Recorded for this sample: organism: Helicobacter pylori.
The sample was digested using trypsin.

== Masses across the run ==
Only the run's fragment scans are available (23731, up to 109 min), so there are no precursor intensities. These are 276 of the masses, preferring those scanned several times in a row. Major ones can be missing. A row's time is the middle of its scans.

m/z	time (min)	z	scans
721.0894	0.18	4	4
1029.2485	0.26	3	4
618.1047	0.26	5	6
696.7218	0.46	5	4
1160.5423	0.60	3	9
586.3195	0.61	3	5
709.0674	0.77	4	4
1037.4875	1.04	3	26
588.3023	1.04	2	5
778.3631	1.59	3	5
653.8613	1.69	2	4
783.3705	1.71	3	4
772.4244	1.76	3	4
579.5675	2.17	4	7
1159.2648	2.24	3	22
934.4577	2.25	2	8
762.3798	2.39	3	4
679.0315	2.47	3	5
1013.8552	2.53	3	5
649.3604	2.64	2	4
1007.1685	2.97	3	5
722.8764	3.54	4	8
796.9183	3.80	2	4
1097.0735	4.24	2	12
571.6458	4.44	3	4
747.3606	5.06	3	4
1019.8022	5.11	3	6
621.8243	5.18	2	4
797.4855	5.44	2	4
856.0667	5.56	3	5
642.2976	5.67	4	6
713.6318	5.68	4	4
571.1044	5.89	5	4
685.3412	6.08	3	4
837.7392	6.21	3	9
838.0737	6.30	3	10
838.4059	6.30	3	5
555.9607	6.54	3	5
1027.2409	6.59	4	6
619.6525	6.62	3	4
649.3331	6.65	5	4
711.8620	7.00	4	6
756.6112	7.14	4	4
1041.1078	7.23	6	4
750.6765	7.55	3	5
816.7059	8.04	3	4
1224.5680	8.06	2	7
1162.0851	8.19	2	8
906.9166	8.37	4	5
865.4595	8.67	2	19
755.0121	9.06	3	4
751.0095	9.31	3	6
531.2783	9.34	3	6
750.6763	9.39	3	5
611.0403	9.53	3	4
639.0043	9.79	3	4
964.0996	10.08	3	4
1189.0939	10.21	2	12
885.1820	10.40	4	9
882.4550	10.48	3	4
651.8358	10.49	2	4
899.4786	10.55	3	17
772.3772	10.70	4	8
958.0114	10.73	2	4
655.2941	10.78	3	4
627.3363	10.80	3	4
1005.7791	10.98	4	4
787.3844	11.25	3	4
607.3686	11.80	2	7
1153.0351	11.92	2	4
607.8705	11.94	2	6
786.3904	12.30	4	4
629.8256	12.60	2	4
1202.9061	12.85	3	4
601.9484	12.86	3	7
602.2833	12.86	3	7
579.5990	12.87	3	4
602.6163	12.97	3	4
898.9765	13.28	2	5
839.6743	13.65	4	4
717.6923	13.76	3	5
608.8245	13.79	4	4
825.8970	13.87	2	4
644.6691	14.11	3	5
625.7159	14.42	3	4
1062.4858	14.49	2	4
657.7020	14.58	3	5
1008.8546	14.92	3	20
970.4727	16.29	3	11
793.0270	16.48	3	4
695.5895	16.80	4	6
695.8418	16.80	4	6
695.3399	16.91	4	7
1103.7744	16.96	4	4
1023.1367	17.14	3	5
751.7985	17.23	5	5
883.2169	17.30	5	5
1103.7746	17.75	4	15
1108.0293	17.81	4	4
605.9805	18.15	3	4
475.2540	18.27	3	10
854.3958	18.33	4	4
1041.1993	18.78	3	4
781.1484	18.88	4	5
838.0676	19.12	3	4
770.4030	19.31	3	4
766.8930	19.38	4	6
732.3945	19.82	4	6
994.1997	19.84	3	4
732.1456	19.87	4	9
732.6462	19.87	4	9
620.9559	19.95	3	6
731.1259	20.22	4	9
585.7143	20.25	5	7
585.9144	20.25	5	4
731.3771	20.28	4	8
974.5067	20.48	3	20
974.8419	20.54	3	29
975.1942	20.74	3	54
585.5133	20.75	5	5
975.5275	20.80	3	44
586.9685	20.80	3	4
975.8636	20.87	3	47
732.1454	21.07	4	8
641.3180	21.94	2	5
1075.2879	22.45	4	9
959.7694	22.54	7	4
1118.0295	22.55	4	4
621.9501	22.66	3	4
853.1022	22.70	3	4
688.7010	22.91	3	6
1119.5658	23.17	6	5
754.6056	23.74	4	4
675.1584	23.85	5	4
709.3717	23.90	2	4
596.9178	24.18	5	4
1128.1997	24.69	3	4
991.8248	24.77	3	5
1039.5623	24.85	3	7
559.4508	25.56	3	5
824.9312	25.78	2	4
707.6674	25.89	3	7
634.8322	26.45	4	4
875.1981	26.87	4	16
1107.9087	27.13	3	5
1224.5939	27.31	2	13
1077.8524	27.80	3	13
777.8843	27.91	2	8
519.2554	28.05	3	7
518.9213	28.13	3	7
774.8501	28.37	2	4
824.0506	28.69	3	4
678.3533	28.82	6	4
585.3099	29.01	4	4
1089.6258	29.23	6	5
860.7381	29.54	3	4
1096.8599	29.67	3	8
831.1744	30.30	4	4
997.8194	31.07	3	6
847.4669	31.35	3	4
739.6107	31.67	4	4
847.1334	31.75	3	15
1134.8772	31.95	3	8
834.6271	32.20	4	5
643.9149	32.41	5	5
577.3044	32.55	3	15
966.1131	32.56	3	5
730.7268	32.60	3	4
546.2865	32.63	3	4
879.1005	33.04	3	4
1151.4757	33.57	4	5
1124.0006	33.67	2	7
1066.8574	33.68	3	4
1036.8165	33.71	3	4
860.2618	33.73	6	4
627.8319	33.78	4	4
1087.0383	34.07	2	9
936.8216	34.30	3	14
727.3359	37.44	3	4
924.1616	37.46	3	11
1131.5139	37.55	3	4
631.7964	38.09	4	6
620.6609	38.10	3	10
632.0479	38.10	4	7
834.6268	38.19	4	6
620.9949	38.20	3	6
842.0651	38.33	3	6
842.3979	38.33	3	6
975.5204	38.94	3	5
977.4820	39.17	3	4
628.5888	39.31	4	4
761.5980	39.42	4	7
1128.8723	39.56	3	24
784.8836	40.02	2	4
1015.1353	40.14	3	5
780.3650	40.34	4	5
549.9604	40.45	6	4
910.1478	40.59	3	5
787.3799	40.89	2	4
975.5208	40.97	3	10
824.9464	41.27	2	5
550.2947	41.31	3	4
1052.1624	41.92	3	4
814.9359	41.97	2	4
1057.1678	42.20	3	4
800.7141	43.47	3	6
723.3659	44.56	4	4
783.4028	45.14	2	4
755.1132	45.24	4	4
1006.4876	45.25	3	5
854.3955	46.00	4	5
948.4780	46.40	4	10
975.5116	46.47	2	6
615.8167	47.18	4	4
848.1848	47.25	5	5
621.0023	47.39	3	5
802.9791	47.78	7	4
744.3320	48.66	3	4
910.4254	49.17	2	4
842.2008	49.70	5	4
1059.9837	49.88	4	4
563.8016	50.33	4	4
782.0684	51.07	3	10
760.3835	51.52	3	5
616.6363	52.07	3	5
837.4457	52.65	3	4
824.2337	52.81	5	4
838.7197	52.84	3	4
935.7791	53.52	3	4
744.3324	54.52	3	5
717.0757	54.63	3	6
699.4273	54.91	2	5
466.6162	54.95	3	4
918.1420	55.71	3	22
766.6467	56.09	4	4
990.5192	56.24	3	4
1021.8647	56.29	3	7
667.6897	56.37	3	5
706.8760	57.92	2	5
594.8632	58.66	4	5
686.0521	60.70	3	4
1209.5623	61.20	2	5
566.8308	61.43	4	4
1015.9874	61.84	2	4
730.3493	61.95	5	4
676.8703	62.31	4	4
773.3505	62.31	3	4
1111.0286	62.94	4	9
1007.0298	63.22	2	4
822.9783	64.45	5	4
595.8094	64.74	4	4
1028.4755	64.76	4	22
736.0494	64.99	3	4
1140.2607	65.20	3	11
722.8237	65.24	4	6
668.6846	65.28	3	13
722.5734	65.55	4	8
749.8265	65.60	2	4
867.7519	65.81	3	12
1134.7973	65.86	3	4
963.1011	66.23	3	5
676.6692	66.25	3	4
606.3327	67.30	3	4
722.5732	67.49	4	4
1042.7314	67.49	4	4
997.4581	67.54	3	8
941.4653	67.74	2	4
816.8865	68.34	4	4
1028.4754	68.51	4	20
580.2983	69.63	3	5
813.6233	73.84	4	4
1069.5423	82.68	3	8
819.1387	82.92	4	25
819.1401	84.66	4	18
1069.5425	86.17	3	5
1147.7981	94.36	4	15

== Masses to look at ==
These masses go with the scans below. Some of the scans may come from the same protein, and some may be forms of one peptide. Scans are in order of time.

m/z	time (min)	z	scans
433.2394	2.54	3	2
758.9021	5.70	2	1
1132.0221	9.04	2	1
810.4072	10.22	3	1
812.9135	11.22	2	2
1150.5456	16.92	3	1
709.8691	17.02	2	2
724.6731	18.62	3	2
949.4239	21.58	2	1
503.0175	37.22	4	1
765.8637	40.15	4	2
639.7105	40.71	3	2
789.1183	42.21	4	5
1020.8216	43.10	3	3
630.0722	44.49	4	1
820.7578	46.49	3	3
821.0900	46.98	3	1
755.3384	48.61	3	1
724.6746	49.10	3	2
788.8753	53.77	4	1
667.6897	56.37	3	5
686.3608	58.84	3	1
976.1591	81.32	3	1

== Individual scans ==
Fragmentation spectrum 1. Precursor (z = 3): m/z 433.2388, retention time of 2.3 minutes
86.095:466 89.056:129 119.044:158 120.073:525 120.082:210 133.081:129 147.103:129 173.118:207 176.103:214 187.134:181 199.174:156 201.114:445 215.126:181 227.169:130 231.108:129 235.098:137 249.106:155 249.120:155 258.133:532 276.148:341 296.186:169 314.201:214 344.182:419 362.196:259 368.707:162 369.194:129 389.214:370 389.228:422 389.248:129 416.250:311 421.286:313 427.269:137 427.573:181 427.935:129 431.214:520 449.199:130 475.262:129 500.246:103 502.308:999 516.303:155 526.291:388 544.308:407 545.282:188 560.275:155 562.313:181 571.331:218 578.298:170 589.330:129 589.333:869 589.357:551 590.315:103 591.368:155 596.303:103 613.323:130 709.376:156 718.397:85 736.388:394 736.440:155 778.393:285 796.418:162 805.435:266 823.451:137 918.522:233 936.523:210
Matched peaks: y2+ +EK 276.148; y3+ +L 389.248; y4+ +L 502.308; y5+ +S 589.357; y6+ +F 736.440; y6++ 368.707; y7+ +S 823.451; y8+ +L 936.523; b2+ +FT 249.120; b3+ +I 362.196; b5+ +LS 562.313; b6+ +F 709.376; b7+ +S 796.418; y2-H2O+ 258.133; y5-H2O+ 571.331; y6-H2O+ 718.397; y7-H2O+ 805.435; y8-H2O+ 918.522; y9-H2O++ 516.303; b2-H2O+ 231.108; b3-H2O+ 344.182; b5-H2O+ 544.308; b7-H2O+ 778.393; prec-NH3+++ 427.573; int ILS 314.201; imm(L/I) 86.095; imm(F) 120.082
Candidate: FTILSFSLLEK
Confidence: 99%

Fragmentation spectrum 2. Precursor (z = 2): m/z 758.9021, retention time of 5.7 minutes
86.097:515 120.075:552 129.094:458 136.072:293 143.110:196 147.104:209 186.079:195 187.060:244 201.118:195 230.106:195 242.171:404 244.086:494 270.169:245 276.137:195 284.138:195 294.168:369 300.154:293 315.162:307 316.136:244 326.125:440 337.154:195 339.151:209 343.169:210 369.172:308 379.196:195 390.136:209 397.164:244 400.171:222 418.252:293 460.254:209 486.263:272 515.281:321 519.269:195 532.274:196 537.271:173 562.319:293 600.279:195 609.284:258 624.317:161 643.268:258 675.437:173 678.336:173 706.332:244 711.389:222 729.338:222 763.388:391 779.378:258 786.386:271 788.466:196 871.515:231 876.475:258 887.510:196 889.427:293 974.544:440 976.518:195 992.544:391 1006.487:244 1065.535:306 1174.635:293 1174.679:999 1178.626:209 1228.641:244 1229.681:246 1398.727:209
Matched peaks: y5+ 562.319; y7+ +IL 788.466; y9+ +GE 974.544; y11+ +SL 1174.679; b3+ +N(deam)AG 244.086; b4+ +V 343.169; b7+ +SLG 600.279; b8+ +E 729.338; b4-NH3+ 326.125; a4+ 315.162; int LGE 300.154; imm(L/I) 86.097
Candidate: N(deam)AGVSLGEILTQVSK
Confidence: 70%

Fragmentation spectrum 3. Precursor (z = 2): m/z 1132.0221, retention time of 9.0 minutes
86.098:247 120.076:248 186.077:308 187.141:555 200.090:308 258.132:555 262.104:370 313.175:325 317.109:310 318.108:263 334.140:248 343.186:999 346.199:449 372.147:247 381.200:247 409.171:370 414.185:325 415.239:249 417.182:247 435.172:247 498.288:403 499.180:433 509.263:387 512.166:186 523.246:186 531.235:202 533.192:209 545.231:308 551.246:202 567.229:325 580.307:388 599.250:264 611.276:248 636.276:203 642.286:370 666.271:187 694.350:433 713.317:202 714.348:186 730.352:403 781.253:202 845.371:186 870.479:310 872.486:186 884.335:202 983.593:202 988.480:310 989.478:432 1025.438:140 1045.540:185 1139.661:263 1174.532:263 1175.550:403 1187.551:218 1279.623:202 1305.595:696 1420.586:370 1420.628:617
Matched peaks: y3+ +AQK 346.199; y4+ +Y 509.263; y5+ +A 580.307; y6+ +N 694.350; y8+ +FF 988.480; b3+ +TLQ 343.186; y2-NH3+ 258.132; b6-NH3+ 642.286; b11-NH3+ 1187.551; a2+ 187.141; int LDMG 417.182; imm(L/I) 86.098
Candidate: TLQAMNELDMGAFFNAYAQK
Confidence: 90%

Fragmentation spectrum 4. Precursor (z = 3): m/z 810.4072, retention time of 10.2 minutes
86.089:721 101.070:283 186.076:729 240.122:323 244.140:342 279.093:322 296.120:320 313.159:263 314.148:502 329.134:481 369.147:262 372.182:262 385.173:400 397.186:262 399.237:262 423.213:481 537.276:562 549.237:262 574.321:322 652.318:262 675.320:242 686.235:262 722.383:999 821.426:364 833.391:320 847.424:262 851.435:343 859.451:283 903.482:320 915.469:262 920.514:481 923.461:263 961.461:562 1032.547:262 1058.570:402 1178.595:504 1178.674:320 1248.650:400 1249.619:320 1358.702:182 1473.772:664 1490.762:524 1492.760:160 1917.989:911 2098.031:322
Matched peaks: y3+ +FEK 423.213; y4+ +N 537.276; y5+ +K(cam) 722.383; y6+ +V 821.426; y7+ +V 920.514; y10+ +AEQ 1248.650; y12+ +NQ 1490.762; y15++ +EIL 923.461; y18++ +AQA 1058.570; b3+ +NAQ 314.148; b4+ +A 385.173; y7-NH3+ 903.482; y11-H2O+ 1358.702; y12-NH3+ 1473.772; y18-H2O+ 2098.031; b14-NH3+ 1492.760; int VK(cam)N 399.237; imm(Q) 101.070
Candidate: NAQAQAEILNQAEQVVK(cam)NFEK
Confidence: 85%

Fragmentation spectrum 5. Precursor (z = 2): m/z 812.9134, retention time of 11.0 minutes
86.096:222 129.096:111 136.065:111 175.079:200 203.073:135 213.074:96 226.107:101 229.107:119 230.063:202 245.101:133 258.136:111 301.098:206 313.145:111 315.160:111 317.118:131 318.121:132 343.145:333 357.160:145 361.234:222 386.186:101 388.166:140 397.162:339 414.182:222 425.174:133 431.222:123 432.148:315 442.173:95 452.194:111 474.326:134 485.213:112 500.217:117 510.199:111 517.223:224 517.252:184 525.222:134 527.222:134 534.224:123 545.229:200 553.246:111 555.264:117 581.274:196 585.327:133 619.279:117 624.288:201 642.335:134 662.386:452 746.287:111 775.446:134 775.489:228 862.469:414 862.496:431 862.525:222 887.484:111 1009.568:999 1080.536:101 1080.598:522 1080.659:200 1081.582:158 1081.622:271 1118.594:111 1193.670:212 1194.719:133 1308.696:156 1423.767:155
Matched peaks: y3+ +TLK 361.234; y4+ +L 474.326; y6+ +GM 662.386; y9+ +LSF 1009.568; y10+ +A 1080.598; y11+ +L 1193.670; y12+ +D 1308.696; b3+ +MAN 317.118; b4+ +D 432.148; b5+ +L 545.229; b5-H2O+ 527.222; imm(L/I) 86.096
Candidate: MANDLALSFGMLTLK
Confidence: 99%

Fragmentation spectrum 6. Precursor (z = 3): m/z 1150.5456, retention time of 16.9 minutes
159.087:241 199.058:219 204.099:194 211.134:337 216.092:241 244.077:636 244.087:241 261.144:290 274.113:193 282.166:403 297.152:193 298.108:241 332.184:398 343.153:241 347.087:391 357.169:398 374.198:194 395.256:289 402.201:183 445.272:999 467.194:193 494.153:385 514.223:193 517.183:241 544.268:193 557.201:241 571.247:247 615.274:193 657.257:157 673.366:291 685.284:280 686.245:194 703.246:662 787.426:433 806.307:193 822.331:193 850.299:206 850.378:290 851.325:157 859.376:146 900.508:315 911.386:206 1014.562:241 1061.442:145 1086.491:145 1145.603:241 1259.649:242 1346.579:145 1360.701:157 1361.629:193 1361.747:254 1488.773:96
Matched peaks: y2+ +NK 261.144; y3+ +A 332.184; y4+ +I 445.272; y6+ +EV 673.366; y7+ +N 787.426; y8+ +L 900.508; y9+ +N 1014.562; y10+ +M 1145.603; y11+ +N 1259.649; y12+ +T 1360.701; y13+ +Q 1488.773; b2+ +(cam)-GE 244.087; b3+ +L 357.169; b4+ +C(cam) 517.183; b6+ +GE 703.246; b6-H2O+ 685.284; a2+ 216.092; int NEV 343.153; int PLAI 395.256
Candidate: (cam)-GELC(cam)GEFPLAIWQTGSGTQTNMNLNEVIANK
Confidence: 35%

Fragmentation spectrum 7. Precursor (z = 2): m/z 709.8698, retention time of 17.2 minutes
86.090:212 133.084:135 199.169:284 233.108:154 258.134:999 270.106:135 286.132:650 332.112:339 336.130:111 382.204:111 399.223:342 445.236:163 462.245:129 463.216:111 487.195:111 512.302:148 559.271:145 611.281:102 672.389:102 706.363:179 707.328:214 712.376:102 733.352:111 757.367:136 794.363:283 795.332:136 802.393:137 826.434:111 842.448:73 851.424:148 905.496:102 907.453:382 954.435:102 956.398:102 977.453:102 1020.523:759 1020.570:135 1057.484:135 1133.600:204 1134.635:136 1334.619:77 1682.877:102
Matched peaks: y4+ 463.216; y6+ +ML 707.328; y7+ +S 794.363; y8+ +I 907.453; y9+ +I 1020.523; y10+ +I 1133.600; b2+ +(cam)-DL 286.132; b3+ +I 399.223; b4+ +I 512.302; y5-NH3+ 559.271; y8-H2O++ 445.236; a2+ 258.134
Candidate: (cam)-DLIIISMLNSDK
Confidence: 60%
Not ruled out: D(cam)LIIISMLNSDK 10%
The site of the modification is ambiguous.

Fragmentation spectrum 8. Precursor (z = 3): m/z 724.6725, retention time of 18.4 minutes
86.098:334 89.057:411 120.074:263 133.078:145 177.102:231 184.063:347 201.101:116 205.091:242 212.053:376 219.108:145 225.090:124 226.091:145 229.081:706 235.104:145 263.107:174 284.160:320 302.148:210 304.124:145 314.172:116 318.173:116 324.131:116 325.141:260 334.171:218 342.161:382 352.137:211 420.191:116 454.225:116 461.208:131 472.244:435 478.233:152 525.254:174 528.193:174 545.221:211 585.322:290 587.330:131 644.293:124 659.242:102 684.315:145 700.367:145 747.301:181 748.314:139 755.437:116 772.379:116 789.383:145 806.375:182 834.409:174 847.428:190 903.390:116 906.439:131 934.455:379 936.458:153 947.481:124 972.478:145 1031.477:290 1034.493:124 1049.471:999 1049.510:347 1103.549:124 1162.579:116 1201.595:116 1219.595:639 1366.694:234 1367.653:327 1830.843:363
Matched peaks: y4+ 472.244; y5+ +I 585.322; y6+ +D 700.367; y7+ +F 847.428; y8+ +S 934.455; y9+ +N(deam) 1049.471; y9++ 525.254; y10+ +L 1162.579; y11+ +G 1219.595; y12+ +F 1366.694; y15++ +GMI 834.409; y16+ +Y 1830.843; y17++ +L 972.478; b7+ 806.375; y3-H2O++ 177.102; y4-H2O+ 454.225; y5-H2O++ 284.160; y6-NH3++ 342.161; y9-H2O+ 1031.477; y11-H2O+ 1201.595; b3-NH3+ 325.141; b5-NH3+ 545.221; b7-NH3+ 789.383; b8-NH3+ 936.458; a2+ 201.101; a3+ 314.172; int SF 235.104; int GMI 302.148; int LYG 334.171; int YGM 352.137; imm(L/I) 86.098
Candidate: NNLYGMIFGLN(deam)SFDITSHK
Confidence: 99%

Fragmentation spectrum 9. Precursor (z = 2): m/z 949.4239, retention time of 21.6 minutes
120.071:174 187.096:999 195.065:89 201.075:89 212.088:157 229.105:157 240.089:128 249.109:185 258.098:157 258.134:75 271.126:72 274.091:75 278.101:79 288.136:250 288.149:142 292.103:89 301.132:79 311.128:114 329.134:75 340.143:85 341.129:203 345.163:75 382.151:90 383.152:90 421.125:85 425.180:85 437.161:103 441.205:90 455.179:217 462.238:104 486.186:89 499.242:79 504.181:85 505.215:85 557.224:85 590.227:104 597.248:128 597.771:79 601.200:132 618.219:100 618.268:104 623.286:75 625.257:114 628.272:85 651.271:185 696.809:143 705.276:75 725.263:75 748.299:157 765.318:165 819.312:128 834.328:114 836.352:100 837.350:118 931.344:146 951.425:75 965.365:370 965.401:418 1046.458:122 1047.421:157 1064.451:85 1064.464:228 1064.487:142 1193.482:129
Matched peaks: y3+ +TPA 288.149; b4+ 455.179; b5+ +Y 618.268; b6+ +F 765.318; b7+ +A 836.352; b8+ +E 965.401; b9+ +V 1064.464; b10+ +E 1193.482; b4-H2O+ 437.161; b5-NH3+ 601.200; b6-NH3+ 748.299; b7-NH3+ 819.312; b9-H2O+ 1046.458; b9-NH3+ 1047.421; int NYF 425.180; int PENYF 651.271
Candidate: NPENYFAEVEQAAFTPA
Confidence: 99%

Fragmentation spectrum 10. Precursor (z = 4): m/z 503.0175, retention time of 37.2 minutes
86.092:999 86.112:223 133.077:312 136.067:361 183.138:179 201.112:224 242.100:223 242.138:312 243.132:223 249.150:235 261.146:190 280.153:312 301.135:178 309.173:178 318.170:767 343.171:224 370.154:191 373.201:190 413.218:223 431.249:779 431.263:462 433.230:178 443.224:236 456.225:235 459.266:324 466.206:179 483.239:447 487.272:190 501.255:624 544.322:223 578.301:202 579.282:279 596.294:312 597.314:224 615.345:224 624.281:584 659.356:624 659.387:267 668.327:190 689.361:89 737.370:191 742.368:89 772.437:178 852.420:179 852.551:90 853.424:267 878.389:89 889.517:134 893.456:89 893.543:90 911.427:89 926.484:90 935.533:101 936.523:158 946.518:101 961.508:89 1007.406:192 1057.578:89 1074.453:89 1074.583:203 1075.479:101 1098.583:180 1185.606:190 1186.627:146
Matched peaks: y2+ +NK 261.146; y3+ +G 318.170; y4+ +L 431.263; y6+ +DI 659.387; y7+ +L 772.437; y8+ +Y 935.533; y9+ +Y 1098.583; y10+ +S 1185.606; b5+ 501.255; b10+ 1074.583; y8-H2O++ 459.266; y12-H2O++ 689.361; b4-NH3+ 413.218; b5-H2O+ 483.239; b6-NH3+ 597.314; b9-H2O+ 893.543; b10-NH3+ 1057.578; int TSAI 373.201; y10+ isotope 1186.627
Candidate: LQTSAIPLSYYLDILGNK
Confidence: 99%

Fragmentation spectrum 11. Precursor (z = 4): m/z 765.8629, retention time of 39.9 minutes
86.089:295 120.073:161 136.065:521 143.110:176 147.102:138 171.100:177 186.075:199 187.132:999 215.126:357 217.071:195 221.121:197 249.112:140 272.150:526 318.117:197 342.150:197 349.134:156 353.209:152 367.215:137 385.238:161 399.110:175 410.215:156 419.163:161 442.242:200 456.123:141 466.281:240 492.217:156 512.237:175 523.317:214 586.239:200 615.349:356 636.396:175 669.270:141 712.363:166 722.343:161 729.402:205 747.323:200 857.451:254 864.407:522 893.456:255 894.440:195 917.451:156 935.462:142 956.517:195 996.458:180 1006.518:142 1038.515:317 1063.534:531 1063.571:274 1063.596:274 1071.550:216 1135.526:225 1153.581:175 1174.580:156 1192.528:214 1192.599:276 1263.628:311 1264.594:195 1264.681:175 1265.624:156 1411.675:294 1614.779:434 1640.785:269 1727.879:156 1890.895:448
Matched peaks: y6+ 893.456; y7+ +I 1006.518; y8+ +G 1063.571; y9+ +E 1192.599; y10+ +A 1263.628; y13+ +ETF 1640.785; y14+ +S 1727.879; y14++ 864.407; y15+ +Y 1890.895; y16++ +T 996.458; b3+ +TIG 272.150; b4+ +L 385.238; y9-H2O+ 1174.580; b5-H2O+ 466.281; b6-H2O+ 523.317; b7-H2O+ 636.396; b12-NH3+ 1153.581
Candidate: TIGLVGLGDQDTYSETFAEGIFH(cam)IYEK
Confidence: 30%
Not ruled out: TIGLVGLGDQDTYSETFAEGIFHIYE(cam)K 10%
The site of the modification is ambiguous.

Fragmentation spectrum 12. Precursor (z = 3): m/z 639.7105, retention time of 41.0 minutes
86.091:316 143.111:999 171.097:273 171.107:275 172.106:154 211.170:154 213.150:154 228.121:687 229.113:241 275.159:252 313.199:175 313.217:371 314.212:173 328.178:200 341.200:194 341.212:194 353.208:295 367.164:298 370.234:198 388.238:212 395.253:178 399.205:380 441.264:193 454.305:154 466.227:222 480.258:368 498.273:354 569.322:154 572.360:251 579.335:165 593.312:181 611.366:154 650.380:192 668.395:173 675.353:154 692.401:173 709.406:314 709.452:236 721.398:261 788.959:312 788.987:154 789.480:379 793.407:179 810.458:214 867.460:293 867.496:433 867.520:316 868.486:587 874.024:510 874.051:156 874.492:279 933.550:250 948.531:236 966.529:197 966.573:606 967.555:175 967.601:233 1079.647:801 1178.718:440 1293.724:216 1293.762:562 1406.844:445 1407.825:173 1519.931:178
Matched peaks: y3+ +GAK 275.159; y4+ +L 388.238; y6+ +AI 572.360; y7+ +H 709.452; y8+ +T 810.458; y9+ +G 867.496; y14+ 1406.844; y15+ +L 1519.931; y16++ +G 788.987; y18++ +GL 874.024; b2+ +AV 171.107; b4+ +GL 341.212; y7-NH3+ 692.401; a4+ 313.217; y14+ isotope 1407.825
Candidate: AVGLGLVDVLIGTHAILGAK
Confidence: 90%

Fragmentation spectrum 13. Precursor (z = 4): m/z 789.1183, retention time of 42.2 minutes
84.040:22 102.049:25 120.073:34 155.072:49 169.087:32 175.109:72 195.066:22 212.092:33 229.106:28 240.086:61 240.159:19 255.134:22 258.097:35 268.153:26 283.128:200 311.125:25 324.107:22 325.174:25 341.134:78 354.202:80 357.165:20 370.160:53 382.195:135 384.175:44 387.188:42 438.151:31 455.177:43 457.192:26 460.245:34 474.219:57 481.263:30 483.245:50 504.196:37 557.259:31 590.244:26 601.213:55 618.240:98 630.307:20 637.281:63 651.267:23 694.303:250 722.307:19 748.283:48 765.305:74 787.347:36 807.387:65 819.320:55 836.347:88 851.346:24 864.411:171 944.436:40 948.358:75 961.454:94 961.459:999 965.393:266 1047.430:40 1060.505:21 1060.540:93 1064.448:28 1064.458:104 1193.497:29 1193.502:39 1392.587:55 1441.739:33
Matched peaks: y3+ +PDR 387.188; y4+ +S 474.219; y5+ +Y 637.281; y6+ +G 694.303; y7+ +I 807.387; y8+ +G 864.411; y9+ +P 961.459; y10+ +V 1060.540; y14+ 1441.739; b2+ +NP 212.092; b3+ +E 341.134; b4+ +N 455.177; b5+ +Y 618.240; b6+ +F 765.305; b7+ +A 836.347; b8+ +E 965.393; b9+ +V 1064.458; b10+ +E 1193.502; b12+ +QA 1392.587; y3-NH3+ 370.160; y4-NH3+ 457.192; y4-NH3++ 229.106; y9-NH3+ 944.436; b2-NH3+ 195.066; b3-NH3+ 324.107; b4-NH3+ 438.151; b5-NH3+ 601.213; b6-NH3+ 748.283; b7-NH3+ 819.320; b8-NH3+ 948.358; b9-NH3+ 1047.430; a5+ 590.244; int TPAN 384.175; int PANVV 481.263; int PENY 504.196; int PENYF 651.267; int PENYFA 722.307; imm(E-H2O) 84.040
Candidate: NPENYFAEVEQAAFTPANVVPGIGYSPDR as its M+1 isotope
Confidence: 85%

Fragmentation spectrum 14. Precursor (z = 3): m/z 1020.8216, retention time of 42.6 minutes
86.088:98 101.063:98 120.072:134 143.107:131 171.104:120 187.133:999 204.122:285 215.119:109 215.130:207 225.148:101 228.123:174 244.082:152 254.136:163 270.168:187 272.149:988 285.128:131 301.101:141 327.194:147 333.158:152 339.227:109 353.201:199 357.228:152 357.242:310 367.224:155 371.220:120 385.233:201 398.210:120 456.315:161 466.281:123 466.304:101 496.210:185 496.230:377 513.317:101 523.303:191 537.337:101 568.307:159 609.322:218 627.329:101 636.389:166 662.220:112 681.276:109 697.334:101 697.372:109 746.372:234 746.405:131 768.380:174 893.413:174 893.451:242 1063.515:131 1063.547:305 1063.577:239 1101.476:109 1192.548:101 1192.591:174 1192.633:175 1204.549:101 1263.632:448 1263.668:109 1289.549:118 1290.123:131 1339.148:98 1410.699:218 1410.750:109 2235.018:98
Matched peaks: y3+ +YE(cam)K 496.230; y4+ +I 609.322; y5+ +H 746.372; y6+ +F 893.451; y8+ +GI 1063.547; y9+ +E 1192.591; y10+ +A 1263.632; y11+ +F 1410.699; y18+ 2235.018; b4+ 385.233; y11-NH3++ 697.334; b4-H2O+ 367.224; b5-H2O+ 466.304; b7-H2O+ 636.389; a4+ 357.242; int IFH 398.210
Candidate: TIGLVGLGDQDTYSETFAEGIFHIYE(cam)K
Confidence: 35%

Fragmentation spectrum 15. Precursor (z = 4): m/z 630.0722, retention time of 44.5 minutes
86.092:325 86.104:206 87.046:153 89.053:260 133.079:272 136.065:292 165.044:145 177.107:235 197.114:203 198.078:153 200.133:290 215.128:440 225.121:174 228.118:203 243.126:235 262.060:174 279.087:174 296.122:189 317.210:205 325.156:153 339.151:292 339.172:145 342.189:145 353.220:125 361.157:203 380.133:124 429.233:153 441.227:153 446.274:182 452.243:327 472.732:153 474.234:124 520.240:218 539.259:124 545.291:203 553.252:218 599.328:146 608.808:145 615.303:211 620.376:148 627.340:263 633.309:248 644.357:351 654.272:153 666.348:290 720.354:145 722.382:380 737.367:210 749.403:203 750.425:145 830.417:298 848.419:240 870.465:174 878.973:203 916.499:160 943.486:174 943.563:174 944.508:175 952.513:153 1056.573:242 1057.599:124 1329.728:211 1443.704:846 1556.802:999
Matched peaks: y3+ +GIK 317.210; y6+ +GFV 620.376; y7+ +E 749.403; y8+ +H(cam) 943.486; y9+ +L 1056.573; y10++ +C(cam) 608.808; y11+ +L 1329.728; y12+ +N 1443.704; y12++ 722.382; y13+ +L 1556.802; y15++ +SL 878.973; b2+ +EI 243.126; b5+ +NLY 633.309; b7+ +QS 848.419; y4-NH3++ 200.133; y15-NH3++ 870.465; b2-H2O+ 225.121; b3-H2O+ 339.172; b4-H2O+ 452.243; b5-H2O+ 615.303; b7-H2O+ 830.417; b8-NH3+ 944.508; a2+ 215.128
Candidate: EINLYQSLLNLC(cam)LH(cam)EGFVGIK
Confidence: 75%

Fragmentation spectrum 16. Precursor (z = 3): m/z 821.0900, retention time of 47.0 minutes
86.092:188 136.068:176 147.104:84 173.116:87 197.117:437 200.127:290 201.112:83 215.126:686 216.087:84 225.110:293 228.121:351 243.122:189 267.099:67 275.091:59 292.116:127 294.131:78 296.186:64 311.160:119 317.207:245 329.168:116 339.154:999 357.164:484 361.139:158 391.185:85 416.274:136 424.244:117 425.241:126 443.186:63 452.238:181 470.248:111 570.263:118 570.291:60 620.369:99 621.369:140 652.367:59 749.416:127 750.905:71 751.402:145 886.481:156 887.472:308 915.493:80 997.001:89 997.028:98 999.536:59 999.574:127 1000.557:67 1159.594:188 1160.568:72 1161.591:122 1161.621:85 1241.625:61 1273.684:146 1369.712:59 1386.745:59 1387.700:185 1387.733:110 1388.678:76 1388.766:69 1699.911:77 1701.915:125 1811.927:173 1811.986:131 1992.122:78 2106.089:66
Matched peaks: y3+ +GIK 317.207; y4+ +V 416.274; y6+ +GF 620.369; y7+ +E 749.416; y8+ +H 886.481; y9+ +L 999.574; y10+ +C(cam) 1159.594; y12+ +N(deam)L 1387.700; y13++ +L 750.905; b3+ +EIN 357.164; b4+ +L 470.248; y4-NH3++ 200.127; y12-H2O+ 1369.712; y16-NH3+ 1811.927; b3-H2O+ 339.154; b4-H2O+ 452.238
Candidate: EINLYQSLLN(deam)LC(cam)LHEGFVGIK
Confidence: 55%
Not ruled out: EINLYQSLLNLC(cam)LHEGFVGIK as its M+1 isotope 35%
Deamidation and a 13C precursor both add about 1 Da.

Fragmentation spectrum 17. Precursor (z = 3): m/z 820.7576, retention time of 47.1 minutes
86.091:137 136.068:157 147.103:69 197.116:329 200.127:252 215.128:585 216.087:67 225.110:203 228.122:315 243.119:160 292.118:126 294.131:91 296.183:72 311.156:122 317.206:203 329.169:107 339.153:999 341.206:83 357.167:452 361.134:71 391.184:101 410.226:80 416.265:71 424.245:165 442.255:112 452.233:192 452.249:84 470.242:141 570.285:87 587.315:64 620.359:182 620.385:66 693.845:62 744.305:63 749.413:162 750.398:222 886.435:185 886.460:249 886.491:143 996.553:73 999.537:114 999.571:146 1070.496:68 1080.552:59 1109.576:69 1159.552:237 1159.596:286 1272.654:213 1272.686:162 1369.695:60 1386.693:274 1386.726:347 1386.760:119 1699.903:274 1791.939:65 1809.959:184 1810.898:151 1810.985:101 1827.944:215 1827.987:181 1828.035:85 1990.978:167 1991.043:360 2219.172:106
Matched peaks: y3+ +GIK 317.206; y6+ +GFV 620.385; y7+ +E 749.413; y8+ +H 886.491; y9+ +L 999.571; y10+ +C(cam) 1159.596; y11+ +L 1272.686; y12+ +N 1386.726; y12++ 693.845; y13++ +L 750.398; y15+ +SL 1699.903; y16+ +Q 1827.987; y17+ +Y 1991.043; y19++ +NL 1109.576; b3+ +EIN 357.167; y4-NH3++ 200.127; y12-NH3+ 1369.695; y16-H2O+ 1809.959; y16-NH3+ 1810.985; b3-H2O+ 339.153; b4-H2O+ 452.249
Candidate: EINLYQSLLNLC(cam)LHEGFVGIK
Confidence: 99%

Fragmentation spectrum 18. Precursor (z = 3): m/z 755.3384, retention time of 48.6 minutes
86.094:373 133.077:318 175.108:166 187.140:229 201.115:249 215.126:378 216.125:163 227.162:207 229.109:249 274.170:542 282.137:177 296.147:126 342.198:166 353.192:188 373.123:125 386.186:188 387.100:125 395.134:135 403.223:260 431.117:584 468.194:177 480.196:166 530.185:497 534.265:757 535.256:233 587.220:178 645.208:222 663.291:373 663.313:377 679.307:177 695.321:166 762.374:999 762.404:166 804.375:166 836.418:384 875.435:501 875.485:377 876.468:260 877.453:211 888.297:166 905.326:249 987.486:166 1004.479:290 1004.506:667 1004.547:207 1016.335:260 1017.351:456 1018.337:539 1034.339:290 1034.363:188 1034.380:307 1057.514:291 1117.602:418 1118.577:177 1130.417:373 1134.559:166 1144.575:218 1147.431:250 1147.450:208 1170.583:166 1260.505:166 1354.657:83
Matched peaks: y3+ +EVR 403.223; y4+ +M 534.265; y5+ +E 663.313; y6+ +V 762.374; y7+ +L 875.485; y8+ +E 1004.506; y9+ +L 1117.602; b7+ 905.326; b8+ +E 1034.380; b9+ +L 1147.450; b10+ +L 1260.505; y3-NH3+ 386.186; y8-NH3+ 987.486; b3-NH3+ 431.117; b4-NH3+ 530.185; b5-NH3+ 645.208; b7-NH3+ 888.297; b8-H2O+ 1016.335; b8-NH3+ 1017.351; b9-NH3+ 1130.417; int ELV 342.198; imm(L/I) 86.094; b8-NH3+ isotope 1018.337
Candidate: QD(cam)M(ox)VDDQELLELVEMEVR
Confidence: 50%
Not ruled out: QDM(ox)VD(cam)DQELLELVEMEVR 10%; QDM(ox)VDD(cam)QELLELVEMEVR 10%
The site of the modification is ambiguous.

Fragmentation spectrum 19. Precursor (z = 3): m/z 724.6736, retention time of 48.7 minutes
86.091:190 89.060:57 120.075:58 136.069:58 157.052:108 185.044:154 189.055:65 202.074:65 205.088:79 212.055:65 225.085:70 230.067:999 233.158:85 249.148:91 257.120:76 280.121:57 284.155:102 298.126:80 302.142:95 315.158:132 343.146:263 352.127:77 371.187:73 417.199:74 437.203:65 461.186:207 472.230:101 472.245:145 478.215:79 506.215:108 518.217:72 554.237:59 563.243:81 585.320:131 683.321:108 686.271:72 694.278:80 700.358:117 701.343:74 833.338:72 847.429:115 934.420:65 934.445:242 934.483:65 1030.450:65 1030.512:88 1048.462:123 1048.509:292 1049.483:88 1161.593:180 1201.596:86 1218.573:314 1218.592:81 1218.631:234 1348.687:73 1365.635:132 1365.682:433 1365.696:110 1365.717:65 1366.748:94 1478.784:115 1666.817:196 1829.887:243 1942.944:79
Same precursor as scan 8, but 30 min later. A modification may sit on another residue here, which would move the fragments between the two sites. Recurring here: that scan's y4+, y5+, y6+, y7+ and y8+.
Matched peaks: y3+ +SHK 371.187; y4+ +T 472.245; y5+ +I 585.320; y6+ +D 700.358; y7+ +F 847.429; y8+ +S 934.445; y9+ +N 1048.509; y10+ +L 1161.593; y11+ +G 1218.592; y12+ +F 1365.682; y12++ 683.321; y13+ +I 1478.784; y15+ +GM 1666.817; y16+ +Y 1829.887; y17+ +L 1942.944; b2+ +NN(deam) 230.067; b3+ +L 343.146; b4+ +Y 506.215; b5+ +G 563.243; b6+ +M 694.278; y5-H2O++ 284.155; y9-H2O+ 1030.512; y11-NH3+ 1201.596; y12-NH3+ 1348.687; a2+ 202.074; a3+ 315.158; int YGM 352.127; int DITS 417.199
Candidate: NN(deam)LYGMIFGLNSFDITSHK
Confidence: 65%
Not ruled out: N(deam)NLYGMIFGLNSFDITSHK 35%
The site of the modification is ambiguous.

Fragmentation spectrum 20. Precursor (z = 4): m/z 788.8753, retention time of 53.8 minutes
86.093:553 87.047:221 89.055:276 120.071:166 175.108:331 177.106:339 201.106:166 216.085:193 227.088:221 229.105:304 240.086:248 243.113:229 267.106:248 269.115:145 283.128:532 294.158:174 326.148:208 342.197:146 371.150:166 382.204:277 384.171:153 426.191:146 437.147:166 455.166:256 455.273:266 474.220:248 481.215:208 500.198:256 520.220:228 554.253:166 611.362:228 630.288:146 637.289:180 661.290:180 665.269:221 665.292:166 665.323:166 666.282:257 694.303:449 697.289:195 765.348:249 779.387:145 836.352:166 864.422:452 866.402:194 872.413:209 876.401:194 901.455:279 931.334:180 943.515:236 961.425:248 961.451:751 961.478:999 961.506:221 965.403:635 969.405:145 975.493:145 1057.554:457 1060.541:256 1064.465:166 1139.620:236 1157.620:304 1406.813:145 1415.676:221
Compared with scan 9, this peptide measures about 1254.64 Da heavier. Shared peaks include scan 9's b7+, b8+ and b9+.
Matched peaks: y4+ 474.220; y5+ +Y 637.289; y6+ +G 694.303; y8+ +GI 864.422; y9+ +P 961.478; y10+ +V 1060.541; b7+ 836.352; b8+ +E 965.403; b9+ +V 1064.465; y4-NH3++ 229.105; y17-NH3++ 872.413; int PANV 382.204
Candidate: NPENYFAEVEQAAFTPANVVPGIGYSPDR
Confidence: 90%

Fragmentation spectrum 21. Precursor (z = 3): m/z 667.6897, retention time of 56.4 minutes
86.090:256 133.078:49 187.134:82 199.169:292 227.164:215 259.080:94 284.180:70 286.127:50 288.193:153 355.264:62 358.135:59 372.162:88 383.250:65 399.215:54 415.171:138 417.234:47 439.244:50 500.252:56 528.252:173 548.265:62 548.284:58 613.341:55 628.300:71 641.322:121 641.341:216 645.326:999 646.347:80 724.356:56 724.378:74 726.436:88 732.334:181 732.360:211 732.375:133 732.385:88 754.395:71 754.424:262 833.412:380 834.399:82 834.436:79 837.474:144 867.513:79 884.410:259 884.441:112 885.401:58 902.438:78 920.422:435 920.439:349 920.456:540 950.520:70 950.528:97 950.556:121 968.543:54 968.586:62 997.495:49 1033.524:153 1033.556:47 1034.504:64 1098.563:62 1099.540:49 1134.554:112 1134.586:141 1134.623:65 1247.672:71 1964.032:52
Matched peaks: y2+ +LR 288.193; y3+ +E 417.234; y4+ +M 548.284; y5+ +P 645.326; y6+ +S 732.375; y7+ +T 833.412; y8+ +S 920.456; y9+ +L 1033.524; y10+ +T 1134.586; y11+ +I 1247.672; b4+ 383.250; b6+ +EE 641.341; b7+ +I 754.424; b8+ +I 867.513; b9+ +T 968.586; y5-NH3+ 628.300; y8-H2O+ 902.438; b9-H2O+ 950.556; a4+ 355.264; a7+ 726.436; int PME 358.135; int LGVE 399.215
Candidate: ILGVEEIITLSTSPMELR
Confidence: 99%

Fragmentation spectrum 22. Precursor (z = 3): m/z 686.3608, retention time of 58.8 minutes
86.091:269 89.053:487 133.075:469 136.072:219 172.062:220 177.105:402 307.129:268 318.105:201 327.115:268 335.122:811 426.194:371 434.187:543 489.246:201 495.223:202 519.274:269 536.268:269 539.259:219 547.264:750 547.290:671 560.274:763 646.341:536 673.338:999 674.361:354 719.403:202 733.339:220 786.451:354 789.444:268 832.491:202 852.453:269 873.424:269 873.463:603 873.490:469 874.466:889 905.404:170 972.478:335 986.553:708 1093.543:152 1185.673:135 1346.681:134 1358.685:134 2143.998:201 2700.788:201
Matched peaks: y4+ 489.246; y5+ +A 560.274; y6+ +L 673.338; y7+ +L 786.451; y8+ +S 873.490; y9+ +I 986.553; b2+ +(cam)-NY 335.122; b3+ +V 434.187; b4+ +L 547.290; b5+ +V 646.341; b8+ +PDN 972.478; b2-NH3+ 318.105; a2+ 307.129; int VPDN 426.194; imm(Y) 136.072
Candidate: (cam)-NYVLVPDNVISLLAENAR
Confidence: 70%

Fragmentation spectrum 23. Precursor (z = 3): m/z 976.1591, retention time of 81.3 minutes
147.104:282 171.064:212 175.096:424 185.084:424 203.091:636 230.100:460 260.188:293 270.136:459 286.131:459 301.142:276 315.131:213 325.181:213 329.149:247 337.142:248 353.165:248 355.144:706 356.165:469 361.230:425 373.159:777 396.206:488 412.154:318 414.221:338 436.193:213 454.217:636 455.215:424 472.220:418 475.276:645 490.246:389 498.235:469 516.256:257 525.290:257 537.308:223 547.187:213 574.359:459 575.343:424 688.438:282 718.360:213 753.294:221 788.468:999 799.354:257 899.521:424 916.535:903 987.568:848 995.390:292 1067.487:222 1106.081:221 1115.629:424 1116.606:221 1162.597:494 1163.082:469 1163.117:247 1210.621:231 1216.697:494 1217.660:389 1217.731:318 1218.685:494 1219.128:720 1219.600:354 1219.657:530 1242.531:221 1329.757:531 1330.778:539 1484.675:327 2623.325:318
Matched peaks: y2+ +LK 260.188; y3+ +T 361.230; y4+ +N 475.276; y5+ +V 574.359; y7+ +TI 788.468; y8+ +Q 916.535; y9+ +A 987.568; y10+ +Q 1115.629; y11+ +T 1216.697; y12+ +L 1329.757; y21++ 1162.597; y22++ +I 1219.128; y24+ +SV 2623.325; b5+ 490.246; b12+ 1242.531; b14+ +QN 1484.675; y8-NH3+ 899.521; y22-NH3++ 1210.621; b2-H2O+ 185.084; b3-H2O+ 286.131; b4-H2O+ 373.159; b5-H2O+ 472.220; int TQA 301.142; int DAQ 315.131; y21++ isotope 1163.082; y21++ isotope 1163.117; y12+ isotope 1330.778
Candidate: TTTSVIDTTNDAQNLLTQAQTIVNTLK + a sodium ion in place of a proton (+21.982 Da) (site open)
Confidence: 90%

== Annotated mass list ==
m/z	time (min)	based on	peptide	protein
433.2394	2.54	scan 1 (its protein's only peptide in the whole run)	FTILSFSLLEK	Outer membrane protein (A0ABD7CDW6) (rests on one peptide)
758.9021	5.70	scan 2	N(deam)AGVSLGEILTQVSK (uncertain)	Acriflavin resistance protein (A0AB36KC38), if the peptide is right
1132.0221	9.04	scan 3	TLQAMNELDMGAFFNAYAQK	a variant or close relative of ureF
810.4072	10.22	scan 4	NAQAQAEILNQAEQVVK(cam)NFEK	babB
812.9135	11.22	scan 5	MANDLALSFGMLTLK	a variant or close relative of aroB
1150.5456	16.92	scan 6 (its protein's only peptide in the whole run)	(cam)-GELC(cam)GEFPLAIWQTGSGTQTNMNLNEVIANK (only a guess)	fumC, if the peptide is right (rests on one peptide)
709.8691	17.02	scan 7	(cam)-DLIIISMLNSDK (uncertain)	Disulfide bond formation protein B (A0ABD7CBW6), if the peptide is right
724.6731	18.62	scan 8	NNLYGMIFGLN(deam)SFDITSHK	Hemolysin (A0A1Q2RUL0)
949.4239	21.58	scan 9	NPENYFAEVEQAAFTPA	a variant or close relative of katA
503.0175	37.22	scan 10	LQTSAIPLSYYLDILGNK	hopF
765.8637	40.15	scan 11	TIGLVGLGDQDTYSETFAEGIFH(cam)IYEK (only a guess)	fldA, if the peptide is right
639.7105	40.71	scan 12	AVGLGLVDVLIGTHAILGAK	a variant or close relative of mfd
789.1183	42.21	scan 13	NPENYFAEVEQAAFTPANVVPGIGYSPDR as its M+1 isotope	a variant or close relative of katA
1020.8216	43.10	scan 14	TIGLVGLGDQDTYSETFAEGIFHIYE(cam)K (only a guess)	fldA, if the peptide is right
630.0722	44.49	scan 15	EINLYQSLLNLC(cam)LH(cam)EGFVGIK (uncertain)	Hemolysin (A0A1Q2RUL0), if the peptide is right
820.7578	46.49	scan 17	EINLYQSLLNLC(cam)LHEGFVGIK	Hemolysin (A0A1Q2RUL0)
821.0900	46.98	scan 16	EINLYQSLLN(deam)LC(cam)LHEGFVGIK (uncertain)	Hemolysin (A0A1Q2RUL0)
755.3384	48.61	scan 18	QD(cam)M(ox)VDDQELLELVEMEVR (uncertain)	tuf, if the peptide is right
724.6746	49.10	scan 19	NN(deam)LYGMIFGLNSFDITSHK (site uncertain)	Hemolysin (A0A1Q2RUL0)
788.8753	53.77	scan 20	NPENYFAEVEQAAFTPANVVPGIGYSPDR	a variant or close relative of katA
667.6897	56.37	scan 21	ILGVEEIITLSTSPMELR	ureF
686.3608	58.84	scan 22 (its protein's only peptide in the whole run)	(cam)-NYVLVPDNVISLLAENAR (uncertain)	HP_0664, if the peptide is right (rests on one peptide)
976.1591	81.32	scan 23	TTTSVIDTTNDAQNLLTQAQTIVNTLK with a sodium ion in place of a proton (+21.982 Da); the site is not settled	hopQ

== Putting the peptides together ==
- Scans 3 and 21: 2 peptides of Urease accessory protein UreF (ureF, A0ABD6QUR5) or of its close relatives.
- Scans 8, 16, 17 and 19: 2 peptides of Hemolysin (F7218_05725, A0A1Q2RUL0). These scans cover residues 24-44 and 320-338 of its 433 residues. Scan 15 may belong here too.
- Scans 9, 13 and 20: 2 peptides of Catalase (katA, P77872) or of its close relatives.